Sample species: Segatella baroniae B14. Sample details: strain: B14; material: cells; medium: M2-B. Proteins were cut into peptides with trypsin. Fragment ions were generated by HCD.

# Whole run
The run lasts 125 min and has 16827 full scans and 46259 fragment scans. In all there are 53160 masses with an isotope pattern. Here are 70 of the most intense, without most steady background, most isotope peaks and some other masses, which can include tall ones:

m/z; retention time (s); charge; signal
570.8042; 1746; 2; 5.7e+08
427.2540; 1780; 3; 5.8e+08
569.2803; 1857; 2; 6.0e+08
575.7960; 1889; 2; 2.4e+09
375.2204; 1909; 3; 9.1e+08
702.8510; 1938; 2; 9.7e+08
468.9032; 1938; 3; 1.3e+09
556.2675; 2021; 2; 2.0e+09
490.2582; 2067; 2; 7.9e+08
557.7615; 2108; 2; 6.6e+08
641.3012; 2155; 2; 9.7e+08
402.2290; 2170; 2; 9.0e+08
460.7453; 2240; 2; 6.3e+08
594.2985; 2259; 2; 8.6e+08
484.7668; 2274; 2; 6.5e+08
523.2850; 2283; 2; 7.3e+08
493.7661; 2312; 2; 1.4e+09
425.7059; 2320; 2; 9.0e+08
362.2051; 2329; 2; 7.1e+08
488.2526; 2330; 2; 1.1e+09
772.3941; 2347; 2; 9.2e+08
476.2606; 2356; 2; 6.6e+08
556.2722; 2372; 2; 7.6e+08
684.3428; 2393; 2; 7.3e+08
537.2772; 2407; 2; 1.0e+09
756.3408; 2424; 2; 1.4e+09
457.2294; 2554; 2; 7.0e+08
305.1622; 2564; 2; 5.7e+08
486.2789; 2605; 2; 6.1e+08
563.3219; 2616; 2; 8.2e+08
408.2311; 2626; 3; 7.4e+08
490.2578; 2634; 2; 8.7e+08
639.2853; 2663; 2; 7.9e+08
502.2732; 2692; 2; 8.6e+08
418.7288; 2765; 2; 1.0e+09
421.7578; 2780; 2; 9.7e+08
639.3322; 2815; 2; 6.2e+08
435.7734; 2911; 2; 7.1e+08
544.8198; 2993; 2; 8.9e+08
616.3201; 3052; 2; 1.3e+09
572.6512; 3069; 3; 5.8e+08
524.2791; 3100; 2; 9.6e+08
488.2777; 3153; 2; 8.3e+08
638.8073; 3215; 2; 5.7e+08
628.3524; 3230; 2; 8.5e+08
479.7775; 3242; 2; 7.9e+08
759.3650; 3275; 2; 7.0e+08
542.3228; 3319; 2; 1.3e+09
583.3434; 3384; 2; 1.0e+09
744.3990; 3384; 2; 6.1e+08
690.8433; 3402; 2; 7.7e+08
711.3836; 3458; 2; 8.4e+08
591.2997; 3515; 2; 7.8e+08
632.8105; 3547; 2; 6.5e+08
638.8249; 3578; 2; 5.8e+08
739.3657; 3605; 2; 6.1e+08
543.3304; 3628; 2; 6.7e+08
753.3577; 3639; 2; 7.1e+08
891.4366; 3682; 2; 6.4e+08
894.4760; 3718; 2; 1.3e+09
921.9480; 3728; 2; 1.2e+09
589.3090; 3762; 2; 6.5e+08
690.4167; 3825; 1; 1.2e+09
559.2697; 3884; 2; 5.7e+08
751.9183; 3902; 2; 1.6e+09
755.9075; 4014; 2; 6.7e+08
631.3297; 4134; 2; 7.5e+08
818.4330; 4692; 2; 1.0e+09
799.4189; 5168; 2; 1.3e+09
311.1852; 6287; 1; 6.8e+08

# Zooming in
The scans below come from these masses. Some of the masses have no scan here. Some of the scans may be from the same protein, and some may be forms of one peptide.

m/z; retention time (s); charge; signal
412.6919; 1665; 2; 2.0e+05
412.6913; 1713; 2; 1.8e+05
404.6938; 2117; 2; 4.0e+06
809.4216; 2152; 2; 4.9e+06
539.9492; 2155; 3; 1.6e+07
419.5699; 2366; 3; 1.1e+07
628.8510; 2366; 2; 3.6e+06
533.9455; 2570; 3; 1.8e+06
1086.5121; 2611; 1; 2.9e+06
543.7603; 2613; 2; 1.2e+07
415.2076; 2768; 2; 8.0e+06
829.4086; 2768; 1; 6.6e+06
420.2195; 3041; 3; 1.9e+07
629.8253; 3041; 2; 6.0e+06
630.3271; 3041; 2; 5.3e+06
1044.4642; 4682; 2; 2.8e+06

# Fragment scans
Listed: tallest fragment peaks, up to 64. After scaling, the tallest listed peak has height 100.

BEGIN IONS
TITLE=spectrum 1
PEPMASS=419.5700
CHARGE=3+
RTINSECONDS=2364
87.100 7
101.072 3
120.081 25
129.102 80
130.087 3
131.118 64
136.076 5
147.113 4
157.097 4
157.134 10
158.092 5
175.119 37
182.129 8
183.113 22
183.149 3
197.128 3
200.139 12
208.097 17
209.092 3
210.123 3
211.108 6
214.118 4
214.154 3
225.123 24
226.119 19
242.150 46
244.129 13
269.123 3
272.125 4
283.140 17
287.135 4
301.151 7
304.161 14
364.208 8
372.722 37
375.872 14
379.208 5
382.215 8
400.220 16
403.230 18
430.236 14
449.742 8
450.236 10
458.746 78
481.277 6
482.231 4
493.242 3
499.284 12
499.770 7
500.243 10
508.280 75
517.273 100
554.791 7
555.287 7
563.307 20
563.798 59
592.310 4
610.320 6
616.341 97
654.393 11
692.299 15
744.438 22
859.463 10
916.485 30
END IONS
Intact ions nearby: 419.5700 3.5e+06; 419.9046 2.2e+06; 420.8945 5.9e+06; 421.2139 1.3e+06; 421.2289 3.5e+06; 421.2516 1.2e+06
Annotation: 101.072 = imm Q, 129.102 = int. VG-CO, 157.097 = int. VG, 158.092 = y1-NH3, 175.119 = y1, 214.118 = int. VN, 214.154 = a2, 225.123 = b2-NH3, 242.150 = b2, 244.129 = int. DK, 272.125 = int. VGD, 287.135 = y2-NH3, 301.151 = int. GDK, 304.161 = y2, 364.208 = y6-NH3++, 372.722 = y6++, 400.220 = int. VGDK, 403.230 = y3, 430.236 = y7++, 449.742 = y8-H2O++, 450.236 = y8-NH3++, 458.746 = y8++, 499.770 = y9-NH3++, 500.243 = y4-NH3, 508.280 = y9++, 517.273 = y4, 563.307 = y10-H2O++, 563.798 = y10-NH3++, 616.341 = y5, 744.438 = y6, 859.463 = y7, 916.485 = y8
Peptide: LQVGDKVNVER
Confidence: 99%

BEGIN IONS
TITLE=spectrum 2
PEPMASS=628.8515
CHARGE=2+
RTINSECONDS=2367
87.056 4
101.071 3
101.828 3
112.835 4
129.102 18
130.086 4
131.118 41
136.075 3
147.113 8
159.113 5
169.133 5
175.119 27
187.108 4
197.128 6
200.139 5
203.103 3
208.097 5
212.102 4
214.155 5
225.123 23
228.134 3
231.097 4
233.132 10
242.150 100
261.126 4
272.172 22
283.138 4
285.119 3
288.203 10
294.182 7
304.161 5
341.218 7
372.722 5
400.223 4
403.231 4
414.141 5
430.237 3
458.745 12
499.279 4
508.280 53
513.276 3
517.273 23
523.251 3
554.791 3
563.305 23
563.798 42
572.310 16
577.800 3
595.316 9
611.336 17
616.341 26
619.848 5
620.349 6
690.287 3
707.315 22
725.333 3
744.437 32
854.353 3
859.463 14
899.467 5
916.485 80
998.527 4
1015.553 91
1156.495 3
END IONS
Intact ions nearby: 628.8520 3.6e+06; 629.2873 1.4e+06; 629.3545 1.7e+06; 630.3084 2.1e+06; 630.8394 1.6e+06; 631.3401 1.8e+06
The same neutral mass as scan 1, in a different charge state and at about the same time. Shared peaks include that scan's y5, y6, y6++, y7, y7++, y8, y8++ and y9++.
Annotation: 87.056 = imm N, 101.071 = imm Q, 175.119 = y1, 200.139 = int. QV-CO, 214.155 = a2, 225.123 = b2-NH3, 228.134 = int. QV, 242.150 = b2, 304.161 = y2, 341.218 = b3, 372.722 = y6++, 403.231 = y3, 430.237 = y7++, 458.745 = y8++, 499.279 = y9-H2O++, 508.280 = y9++, 517.273 = y4, 563.305 = y10-H2O++, 563.798 = y10-NH3++, 572.310 = y10++, 616.341 = y5, 619.848 = p-H2O++, 620.349 = p-H2O++ 13C, 744.437 = y6, 859.463 = y7, 899.467 = y8-NH3, 916.485 = y8, 998.527 = y9-NH3, 1015.553 = y9
Peptide: LQVGDKVNVER
Confidence: 99%

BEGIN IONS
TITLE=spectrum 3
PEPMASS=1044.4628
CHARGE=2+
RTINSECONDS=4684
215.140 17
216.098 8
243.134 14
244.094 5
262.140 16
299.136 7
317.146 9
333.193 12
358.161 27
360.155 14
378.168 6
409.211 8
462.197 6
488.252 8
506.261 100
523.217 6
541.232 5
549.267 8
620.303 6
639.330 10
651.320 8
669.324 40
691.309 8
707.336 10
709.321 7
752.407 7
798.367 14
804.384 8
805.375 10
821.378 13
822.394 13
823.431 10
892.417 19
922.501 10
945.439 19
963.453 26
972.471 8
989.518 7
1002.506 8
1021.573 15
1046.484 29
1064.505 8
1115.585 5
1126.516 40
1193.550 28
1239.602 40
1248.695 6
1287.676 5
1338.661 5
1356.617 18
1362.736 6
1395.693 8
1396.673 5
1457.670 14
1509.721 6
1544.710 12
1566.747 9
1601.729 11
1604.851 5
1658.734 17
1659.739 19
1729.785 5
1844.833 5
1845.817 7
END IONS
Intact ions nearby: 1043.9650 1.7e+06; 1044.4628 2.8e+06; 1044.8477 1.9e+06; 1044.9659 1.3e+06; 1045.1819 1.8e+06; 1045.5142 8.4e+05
Annotation: 215.140 = a2, 243.134 = b2, 244.094 = int. DAG, 262.140 = y2, 358.161 = b3, 360.155 = int. PFD, 378.168 = int. TFE, 409.211 = y3, 488.252 = y4-H2O, 506.261 = y4, 523.217 = int. YPFD, 541.232 = int. TFEY, 651.320 = y5-H2O, 669.324 = y5, 798.367 = y6, 945.439 = y7, 1046.484 = y8, 1193.550 = y9, 1356.617 = y10, 1457.670 = y11, 1544.710 = y12, 1601.729 = y13, 1658.734 = y14, 1659.739 = y14 13C, 1729.785 = y15
Peptide: LEDAGGSTYFTFEYPFDK via the M+1 peak
Confidence: 99%

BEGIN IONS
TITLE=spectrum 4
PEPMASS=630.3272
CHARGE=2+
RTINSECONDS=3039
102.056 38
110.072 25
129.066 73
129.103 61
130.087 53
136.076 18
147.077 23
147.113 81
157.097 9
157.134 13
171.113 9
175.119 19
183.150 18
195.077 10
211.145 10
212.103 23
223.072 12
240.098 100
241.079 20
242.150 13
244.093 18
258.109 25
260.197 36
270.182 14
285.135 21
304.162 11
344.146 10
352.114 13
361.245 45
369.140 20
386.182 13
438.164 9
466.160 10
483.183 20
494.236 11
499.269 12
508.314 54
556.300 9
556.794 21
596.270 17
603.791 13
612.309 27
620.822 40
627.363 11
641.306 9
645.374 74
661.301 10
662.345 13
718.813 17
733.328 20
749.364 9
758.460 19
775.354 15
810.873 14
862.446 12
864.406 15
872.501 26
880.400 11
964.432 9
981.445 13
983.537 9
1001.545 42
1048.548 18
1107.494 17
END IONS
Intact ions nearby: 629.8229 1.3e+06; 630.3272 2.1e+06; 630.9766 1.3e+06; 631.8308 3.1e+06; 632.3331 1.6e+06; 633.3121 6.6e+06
Annotation: 102.056 = a1, 110.072 = imm H, 129.103 = y1-H2O, 130.087 = y1-NH3, 147.113 = y1, 240.098 = b2-H2O, 241.079 = b2-NH3, 244.093 = int. EN, 258.109 = b2, 260.197 = y2, 285.135 = int. HF, 361.245 = y3, 369.140 = b3-H2O, 386.182 = int. HFT, 483.183 = b4-H2O, 494.236 = int. ENIH, 499.269 = int. IHFT, 508.314 = y4, 556.300 = y9-H2O++, 556.794 = y9-NH3++, 596.270 = b5-H2O, 620.822 = p-H2O++, 627.363 = y5-H2O, 645.374 = y5, 733.328 = b6-H2O, 758.460 = y6, 872.501 = y7, 880.400 = b7-H2O, 981.445 = b8-H2O, 983.537 = y8-H2O, 1001.545 = y8
Peptide: EQENIHFTLK via the M+1 peak
Confidence: 99%

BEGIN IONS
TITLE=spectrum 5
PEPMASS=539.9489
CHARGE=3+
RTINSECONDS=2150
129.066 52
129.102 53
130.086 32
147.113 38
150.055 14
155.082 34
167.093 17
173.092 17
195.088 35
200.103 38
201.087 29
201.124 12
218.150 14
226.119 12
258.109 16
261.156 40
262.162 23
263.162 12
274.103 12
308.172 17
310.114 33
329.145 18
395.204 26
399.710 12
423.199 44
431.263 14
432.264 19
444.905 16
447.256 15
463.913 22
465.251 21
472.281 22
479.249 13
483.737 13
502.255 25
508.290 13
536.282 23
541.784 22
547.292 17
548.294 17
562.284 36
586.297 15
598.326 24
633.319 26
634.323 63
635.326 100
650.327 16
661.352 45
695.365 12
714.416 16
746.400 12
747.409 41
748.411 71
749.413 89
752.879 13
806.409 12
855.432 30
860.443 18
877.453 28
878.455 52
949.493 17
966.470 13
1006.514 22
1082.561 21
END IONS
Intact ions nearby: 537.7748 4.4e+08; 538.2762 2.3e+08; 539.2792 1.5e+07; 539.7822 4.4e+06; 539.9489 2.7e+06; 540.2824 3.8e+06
Annotation: 129.102 = y1-H2O, 130.086 = y1-NH3, 147.113 = y1, 201.124 = a2, 218.150 = y2, 308.172 = int. GHI, 310.114 = int. DGH, 395.204 = a4, 399.710 = y7++, 423.199 = b4, 444.905 = y12+++, 447.256 = y4, 463.913 = y13+++, 479.249 = b9++, 483.737 = y9-NH3++, 502.255 = y14+++, 508.290 = a5, 536.282 = b5, 541.784 = y10++, 562.284 = y5, 586.297 = b11++, 598.326 = y11++, 650.327 = b12++, 661.352 = y6, 695.365 = y13++, 752.879 = y14++, 855.432 = y8, 966.470 = y9-NH3, 1082.561 = y10
Peptide: LDGHIVQGHVDQTAK
Confidence: 99%

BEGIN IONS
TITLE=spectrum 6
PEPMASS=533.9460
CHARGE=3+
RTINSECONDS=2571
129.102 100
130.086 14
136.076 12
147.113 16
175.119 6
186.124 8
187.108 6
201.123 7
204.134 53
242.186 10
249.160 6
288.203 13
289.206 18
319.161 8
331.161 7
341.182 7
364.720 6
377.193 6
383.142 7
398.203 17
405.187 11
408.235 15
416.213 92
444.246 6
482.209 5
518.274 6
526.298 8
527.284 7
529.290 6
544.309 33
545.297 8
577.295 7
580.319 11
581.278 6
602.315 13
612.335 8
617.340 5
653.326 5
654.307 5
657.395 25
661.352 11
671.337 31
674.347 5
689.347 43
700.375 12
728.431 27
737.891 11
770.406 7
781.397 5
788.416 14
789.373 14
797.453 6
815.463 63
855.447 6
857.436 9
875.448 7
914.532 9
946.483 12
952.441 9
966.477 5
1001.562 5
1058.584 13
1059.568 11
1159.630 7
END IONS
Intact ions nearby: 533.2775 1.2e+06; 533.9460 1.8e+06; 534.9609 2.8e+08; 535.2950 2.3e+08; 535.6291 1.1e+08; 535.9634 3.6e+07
Annotation: 129.102 = y1-H2O, 130.086 = y1-NH3, 147.113 = y1, 201.123 = y2-NH3, 377.193 = a4, 405.187 = b4, 518.274 = b5, 577.295 = b11++, 617.340 = b6, 661.352 = y6, 966.477 = y9-NH3
Peptide: LD[Dehydrated]GHIVQGHVDQTAK
Confidence: 35%

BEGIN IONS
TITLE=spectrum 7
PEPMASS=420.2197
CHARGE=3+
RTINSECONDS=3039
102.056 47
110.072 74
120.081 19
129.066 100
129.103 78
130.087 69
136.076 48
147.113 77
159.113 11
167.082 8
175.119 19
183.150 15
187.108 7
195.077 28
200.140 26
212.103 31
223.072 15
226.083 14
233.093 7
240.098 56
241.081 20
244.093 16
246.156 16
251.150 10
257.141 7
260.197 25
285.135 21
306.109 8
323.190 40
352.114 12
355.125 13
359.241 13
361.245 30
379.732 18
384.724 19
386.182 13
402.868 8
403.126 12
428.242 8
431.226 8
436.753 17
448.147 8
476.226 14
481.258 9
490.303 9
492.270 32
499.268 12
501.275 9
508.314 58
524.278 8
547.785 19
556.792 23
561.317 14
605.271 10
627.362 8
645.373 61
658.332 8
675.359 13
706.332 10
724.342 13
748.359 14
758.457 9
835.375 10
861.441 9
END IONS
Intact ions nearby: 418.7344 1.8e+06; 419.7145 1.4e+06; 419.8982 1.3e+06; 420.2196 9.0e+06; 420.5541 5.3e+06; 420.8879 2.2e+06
Annotation: 102.056 = a1, 110.072 = imm H, 120.081 = imm F, 129.103 = y1-H2O, 130.087 = y1-NH3, 147.113 = y1, 226.083 = int. EN-H2O, 240.098 = b2-H2O, 241.081 = b2-NH3, 244.093 = int. EN, 251.150 = int. IH, 257.141 = int. HF-CO, 260.197 = y2, 285.135 = int. HF, 323.190 = y5++, 361.245 = y3, 379.732 = y6++, 386.182 = int. HFT, 428.242 = y7-NH3++, 436.753 = y7++, 490.303 = y4-H2O, 492.270 = y8-H2O++, 499.268 = int. IHFT, 501.275 = y8++, 508.314 = y4, 556.792 = y9-NH3++, 627.362 = y5-H2O, 645.373 = y5, 758.457 = y6
Peptide: EQENIHFTLK
Confidence: 99%

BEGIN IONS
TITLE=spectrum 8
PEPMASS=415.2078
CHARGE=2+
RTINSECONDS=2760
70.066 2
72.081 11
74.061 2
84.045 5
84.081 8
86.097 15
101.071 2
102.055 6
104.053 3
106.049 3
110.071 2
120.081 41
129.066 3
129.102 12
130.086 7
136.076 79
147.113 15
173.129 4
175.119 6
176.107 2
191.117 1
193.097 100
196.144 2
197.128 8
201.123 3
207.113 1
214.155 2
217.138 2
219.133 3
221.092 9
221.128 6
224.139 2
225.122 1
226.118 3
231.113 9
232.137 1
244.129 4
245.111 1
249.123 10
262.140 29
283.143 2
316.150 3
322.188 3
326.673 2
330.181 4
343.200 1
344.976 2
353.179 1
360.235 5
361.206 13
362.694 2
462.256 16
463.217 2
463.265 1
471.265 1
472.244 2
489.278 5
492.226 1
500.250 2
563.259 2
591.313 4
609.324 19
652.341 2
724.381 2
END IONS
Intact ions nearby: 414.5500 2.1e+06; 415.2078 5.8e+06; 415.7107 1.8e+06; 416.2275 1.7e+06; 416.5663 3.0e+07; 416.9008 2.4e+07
Annotation: 72.081 = imm V, 74.061 = imm T, 84.081 = imm K-NH3, 120.081 = imm F, 129.102 = y1-H2O, 130.086 = y1-NH3, 136.076 = imm Y, 147.113 = y1, 173.129 = int. TV-CO, 193.097 = a2, 201.123 = int. TV, 221.092 = b2, 221.128 = int. FT-CO, 231.113 = int. FT-H2O, 244.129 = y2-H2O, 245.111 = y2-NH3, 249.123 = int. FT, 262.140 = y2, 316.150 = int. TVD, 343.200 = y3-H2O, 361.206 = y3, 462.256 = y4, 463.217 = int. FTVD, 591.313 = y5-H2O, 609.324 = y5
Peptide: GYFTVDK
Confidence: 90%

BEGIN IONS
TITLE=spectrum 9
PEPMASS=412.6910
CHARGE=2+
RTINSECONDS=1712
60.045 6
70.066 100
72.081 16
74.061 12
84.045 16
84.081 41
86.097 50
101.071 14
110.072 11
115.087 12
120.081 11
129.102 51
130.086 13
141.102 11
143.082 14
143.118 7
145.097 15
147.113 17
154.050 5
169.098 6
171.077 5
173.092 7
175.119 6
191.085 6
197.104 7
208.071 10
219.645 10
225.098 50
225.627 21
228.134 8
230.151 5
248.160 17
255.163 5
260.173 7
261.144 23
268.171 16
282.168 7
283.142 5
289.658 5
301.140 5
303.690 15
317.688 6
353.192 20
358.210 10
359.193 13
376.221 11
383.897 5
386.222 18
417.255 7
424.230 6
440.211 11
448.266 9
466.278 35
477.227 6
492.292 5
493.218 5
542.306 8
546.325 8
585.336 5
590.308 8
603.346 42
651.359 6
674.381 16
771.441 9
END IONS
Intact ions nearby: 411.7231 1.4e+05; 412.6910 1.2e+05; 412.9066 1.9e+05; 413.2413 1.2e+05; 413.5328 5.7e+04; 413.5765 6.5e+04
Annotation: 60.045 = a1, 86.097 = imm L/I, 175.119 = y1, 191.085 = a2, 493.218 = y4, 542.306 = y5-CH4SO
Peptide: SMIM[Oxidation]NGR
Confidence: 55%
Alternatives: SM[Oxidation]IMNGR, 35%
Positional isomers that this scan does not fully resolve.
Likely interfering peptide: SHKIPAGGLQTK/3 at m/z 412.91, with 147.113 = y1, 225.098 = b2, 248.160 = y2, 353.192 = b3, 376.221 = y3, 466.278 = b4, 546.325 = y5, 603.346 = y6, 674.381 = y7, 771.441 = y8

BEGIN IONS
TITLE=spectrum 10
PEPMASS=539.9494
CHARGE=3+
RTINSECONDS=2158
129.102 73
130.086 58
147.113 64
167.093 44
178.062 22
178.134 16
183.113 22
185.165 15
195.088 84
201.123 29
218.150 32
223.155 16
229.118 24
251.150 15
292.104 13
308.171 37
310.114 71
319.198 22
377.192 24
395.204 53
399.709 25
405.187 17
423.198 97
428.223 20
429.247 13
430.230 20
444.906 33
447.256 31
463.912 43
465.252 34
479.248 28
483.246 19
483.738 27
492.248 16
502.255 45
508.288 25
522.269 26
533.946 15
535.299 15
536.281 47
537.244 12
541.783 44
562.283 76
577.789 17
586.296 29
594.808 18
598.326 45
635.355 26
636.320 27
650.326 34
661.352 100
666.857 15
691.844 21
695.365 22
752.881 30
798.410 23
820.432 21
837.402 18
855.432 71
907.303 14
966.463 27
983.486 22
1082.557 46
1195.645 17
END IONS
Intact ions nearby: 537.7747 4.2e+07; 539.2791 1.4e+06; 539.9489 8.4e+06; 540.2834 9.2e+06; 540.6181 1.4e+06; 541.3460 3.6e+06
Same precursor as scan 5 and at about the same time. The peaks in common include that scan's y10, y10++, y11++, y12+++, y13++, y13+++, y14++ and y14+++.
Annotation: 129.102 = y1-H2O, 130.086 = y1-NH3, 147.113 = y1, 167.093 = int. GH-CO, 195.088 = int. GH, 201.123 = a2, 218.150 = y2, 223.155 = int. HI-CO, 229.118 = b2, 251.150 = int. HI, 308.171 = int. GHI, 310.114 = int. DGH, 319.198 = y3, 395.204 = a4, 399.709 = y7++, 405.187 = b4-H2O, 423.198 = b4, 428.223 = y8++, 429.247 = y4-H2O, 430.230 = y4-NH3, 444.906 = y12+++, 447.256 = y4, 463.912 = y13+++, 479.248 = b9++, 483.246 = y9-H2O++, 483.738 = y9-NH3++, 492.248 = y9++, 502.255 = y14+++, 508.288 = a5, 533.946 = p-H2O+++, 536.281 = b5, 541.783 = y10++, 562.283 = y5, 577.789 = b11-NH3++, 586.296 = b11++, 598.326 = y11++, 635.355 = b6, 650.326 = b12++, 661.352 = y6, 666.857 = y12++, 691.844 = b13-H2O++, 695.365 = y13++, 752.881 = y14++, 798.410 = y7, 820.432 = b8, 855.432 = y8, 966.463 = y9-NH3, 983.486 = y9, 1082.557 = y10, 1195.645 = y11
Peptide: LDGHIVQGHVDQTAK
Confidence: 99%

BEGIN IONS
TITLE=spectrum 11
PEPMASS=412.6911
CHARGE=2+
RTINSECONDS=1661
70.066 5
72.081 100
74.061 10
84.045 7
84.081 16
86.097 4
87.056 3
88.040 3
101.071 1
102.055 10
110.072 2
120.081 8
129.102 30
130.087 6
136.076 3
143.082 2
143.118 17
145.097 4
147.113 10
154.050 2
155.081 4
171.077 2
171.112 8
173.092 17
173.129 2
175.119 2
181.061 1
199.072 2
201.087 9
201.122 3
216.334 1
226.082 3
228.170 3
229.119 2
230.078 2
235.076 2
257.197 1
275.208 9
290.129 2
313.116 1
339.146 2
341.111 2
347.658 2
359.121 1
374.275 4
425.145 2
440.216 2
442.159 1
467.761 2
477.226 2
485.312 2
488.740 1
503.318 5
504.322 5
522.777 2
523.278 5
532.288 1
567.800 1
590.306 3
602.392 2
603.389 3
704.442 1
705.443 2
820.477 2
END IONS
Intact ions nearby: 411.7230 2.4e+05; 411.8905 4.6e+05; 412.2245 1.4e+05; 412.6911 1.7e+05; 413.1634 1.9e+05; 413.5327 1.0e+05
Annotation: 86.097 = imm L/I, 87.056 = imm N, 171.077 = b2-CH4SO, 175.119 = y1, 235.076 = b2, 477.226 = y4, 590.306 = y5
Peptide: SM[Oxidation]IMNGR
Confidence: 90%

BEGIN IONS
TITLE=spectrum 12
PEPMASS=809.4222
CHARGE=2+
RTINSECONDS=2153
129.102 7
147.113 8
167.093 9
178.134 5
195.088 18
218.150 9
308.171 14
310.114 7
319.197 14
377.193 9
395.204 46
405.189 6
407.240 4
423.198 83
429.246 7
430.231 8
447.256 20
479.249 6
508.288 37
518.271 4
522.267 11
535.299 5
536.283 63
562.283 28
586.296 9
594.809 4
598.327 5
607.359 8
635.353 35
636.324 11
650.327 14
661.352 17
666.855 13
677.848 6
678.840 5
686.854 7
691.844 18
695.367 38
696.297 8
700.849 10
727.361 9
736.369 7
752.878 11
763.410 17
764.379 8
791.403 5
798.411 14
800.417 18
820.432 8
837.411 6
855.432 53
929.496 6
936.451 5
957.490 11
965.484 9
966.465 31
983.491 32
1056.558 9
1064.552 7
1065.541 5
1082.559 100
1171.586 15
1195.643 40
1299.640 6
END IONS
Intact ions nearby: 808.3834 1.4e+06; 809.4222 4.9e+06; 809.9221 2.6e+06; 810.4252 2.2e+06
The same neutral mass as scan 10, at another charge and at about the same time. Recurring here: that scan's y8, y9, y10, y11, y11++, y12++, y13++ and y14++.
Annotation: 129.102 = y1-H2O, 147.113 = y1, 167.093 = int. GH-CO, 195.088 = int. GH, 218.150 = y2, 308.171 = int. GHI, 310.114 = int. DGH, 319.197 = y3, 395.204 = a4, 405.189 = b4-H2O, 407.240 = int. GHIV, 423.198 = b4, 429.246 = y4-H2O, 430.231 = y4-NH3, 447.256 = y4, 479.249 = b9++, 508.288 = a5, 518.271 = b5-H2O, 536.283 = b5, 562.283 = y5, 586.296 = b11++, 598.327 = y11++, 607.359 = a6, 635.353 = b6, 650.327 = b12++, 661.352 = y6, 666.855 = y12++, 686.854 = y13-NH3++, 691.844 = b13-H2O++, 695.367 = y13++, 700.849 = b13++, 727.361 = b14-H2O++, 736.369 = b14++, 752.878 = y14++, 763.410 = b7, 798.411 = y7, 800.417 = p-H2O++, 820.432 = b8, 855.432 = y8, 929.496 = a9, 957.490 = b9, 965.484 = y9-H2O, 966.465 = y9-NH3, 983.491 = y9, 1056.558 = b10, 1064.552 = y10-H2O, 1065.541 = y10-NH3, 1082.559 = y10, 1171.586 = b11, 1195.643 = y11, 1299.640 = b12
Peptide: LDGHIVQGHVDQTAK
Confidence: 99%

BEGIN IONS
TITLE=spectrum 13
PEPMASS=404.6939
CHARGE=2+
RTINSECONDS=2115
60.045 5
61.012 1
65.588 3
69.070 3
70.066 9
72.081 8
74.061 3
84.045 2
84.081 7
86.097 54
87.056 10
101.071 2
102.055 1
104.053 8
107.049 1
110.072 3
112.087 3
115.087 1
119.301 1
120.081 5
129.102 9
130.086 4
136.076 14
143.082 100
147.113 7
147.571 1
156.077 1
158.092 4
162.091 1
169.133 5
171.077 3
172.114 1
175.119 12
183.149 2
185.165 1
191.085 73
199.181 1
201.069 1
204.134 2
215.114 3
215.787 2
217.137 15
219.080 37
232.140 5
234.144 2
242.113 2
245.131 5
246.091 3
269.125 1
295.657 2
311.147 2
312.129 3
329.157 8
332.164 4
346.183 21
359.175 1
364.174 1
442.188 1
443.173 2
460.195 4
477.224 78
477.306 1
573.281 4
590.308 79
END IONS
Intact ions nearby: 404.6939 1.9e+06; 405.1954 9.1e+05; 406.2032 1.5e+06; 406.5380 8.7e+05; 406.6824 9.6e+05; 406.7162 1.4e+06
Against scan 11, this peptide measures about 15.99 Da lighter. Recurring here: scan 11's y1, y4 and y5. Shifted by that mass: that scan's b2 to 219.080.
Annotation: 60.045 = a1, 86.097 = imm L/I, 87.056 = imm N, 104.053 = imm M, 112.087 = imm R-NH3, 158.092 = y1-NH3, 175.119 = y1, 191.085 = a2, 201.069 = b2-H2O, 215.114 = y2-NH3, 217.137 = int. MI-CO, 219.080 = b2, 232.140 = y2, 245.131 = int. MI, 246.091 = int. MN, 295.657 = y5++, 329.157 = y3-NH3, 332.164 = b3, 346.183 = y3, 359.175 = int. IMN, 460.195 = y4-NH3, 477.224 = y4, 573.281 = y5-NH3, 590.308 = y5
Peptide: SMIMNGR
Confidence: 99%

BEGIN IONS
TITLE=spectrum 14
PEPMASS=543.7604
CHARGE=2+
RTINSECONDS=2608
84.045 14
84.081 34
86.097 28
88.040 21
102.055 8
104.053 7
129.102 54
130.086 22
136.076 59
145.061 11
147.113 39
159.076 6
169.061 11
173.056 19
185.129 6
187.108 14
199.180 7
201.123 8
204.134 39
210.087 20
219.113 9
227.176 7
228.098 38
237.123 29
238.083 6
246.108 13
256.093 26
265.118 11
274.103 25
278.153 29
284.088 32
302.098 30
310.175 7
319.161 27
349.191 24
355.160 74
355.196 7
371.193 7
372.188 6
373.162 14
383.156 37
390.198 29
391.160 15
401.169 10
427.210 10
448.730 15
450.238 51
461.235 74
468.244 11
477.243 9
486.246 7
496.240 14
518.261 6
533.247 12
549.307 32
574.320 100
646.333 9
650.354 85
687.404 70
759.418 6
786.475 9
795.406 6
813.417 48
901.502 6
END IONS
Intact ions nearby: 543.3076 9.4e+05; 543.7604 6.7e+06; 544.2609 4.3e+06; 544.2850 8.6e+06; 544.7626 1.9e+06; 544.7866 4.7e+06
Annotation: 84.081 = imm K-NH3, 88.040 = a1, 104.053 = imm M, 129.102 = y1-H2O, 130.086 = y1-NH3, 136.076 = imm Y, 145.061 = a2, 147.113 = y1, 173.056 = b2, 246.108 = a3, 256.093 = b3-H2O, 274.103 = b3, 278.153 = y2, 349.191 = y3, 448.730 = y8-H2O++, 450.238 = y4, 477.243 = y9-H2O++, 486.246 = y9++, 549.307 = y5, 650.354 = y6, 795.406 = y7-H2O, 813.417 = y7
Peptide: DGTYTVTAMK
Confidence: 99%
Likely interfering peptide: EGDVIIAADGK/2 at m/z 544.28, with 204.134 = y2, 302.098 = b3, 319.161 = y3, 390.198 = y4, 401.169 = b4, 461.235 = y5, 574.320 = y6, 687.404 = y7, 786.475 = y8, 901.502 = y9

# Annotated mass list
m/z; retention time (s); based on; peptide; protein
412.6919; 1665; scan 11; SM[Oxidation]IMNGR; ribE
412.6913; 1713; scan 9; SMIM[Oxidation]NGR (site uncertain); ribE
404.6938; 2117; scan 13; SMIMNGR; ribE
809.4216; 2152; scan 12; LDGHIVQGHVDQTAK; ribE
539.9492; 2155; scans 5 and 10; LDGHIVQGHVDQTAK; ribE
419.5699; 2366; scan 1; LQVGDKVNVER; ribE
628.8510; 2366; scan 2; LQVGDKVNVER; ribE
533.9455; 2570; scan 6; LD[Dehydrated]GHIVQGHVDQTAK (only a guess); ribE, if the peptide is right
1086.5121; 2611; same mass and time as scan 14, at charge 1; DGTYTVTAMK; ribE
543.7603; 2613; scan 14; DGTYTVTAMK; ribE
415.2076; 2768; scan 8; GYFTVDK; ribE
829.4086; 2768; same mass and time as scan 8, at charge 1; GYFTVDK; ribE
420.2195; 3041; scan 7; EQENIHFTLK; ribE
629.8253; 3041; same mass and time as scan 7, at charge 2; EQENIHFTLK; ribE
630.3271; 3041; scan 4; EQENIHFTLK via the M+1 peak; ribE
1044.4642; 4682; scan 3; LEDAGGSTYFTFEYPFDK via the M+1 peak; ribE

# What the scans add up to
- Scans 1, 2, 3, 4, 5, 7, 8, 9, 10, 11, 12, 13 and 14: 7 peptides of Riboflavin synthase (ribE, D8DYZ3, Segatella baroniae). These scans cover residues 18-27, 54-63, 74-106, 110-127 and 133-139 of its 200 residues. Scan 6 may belong here too.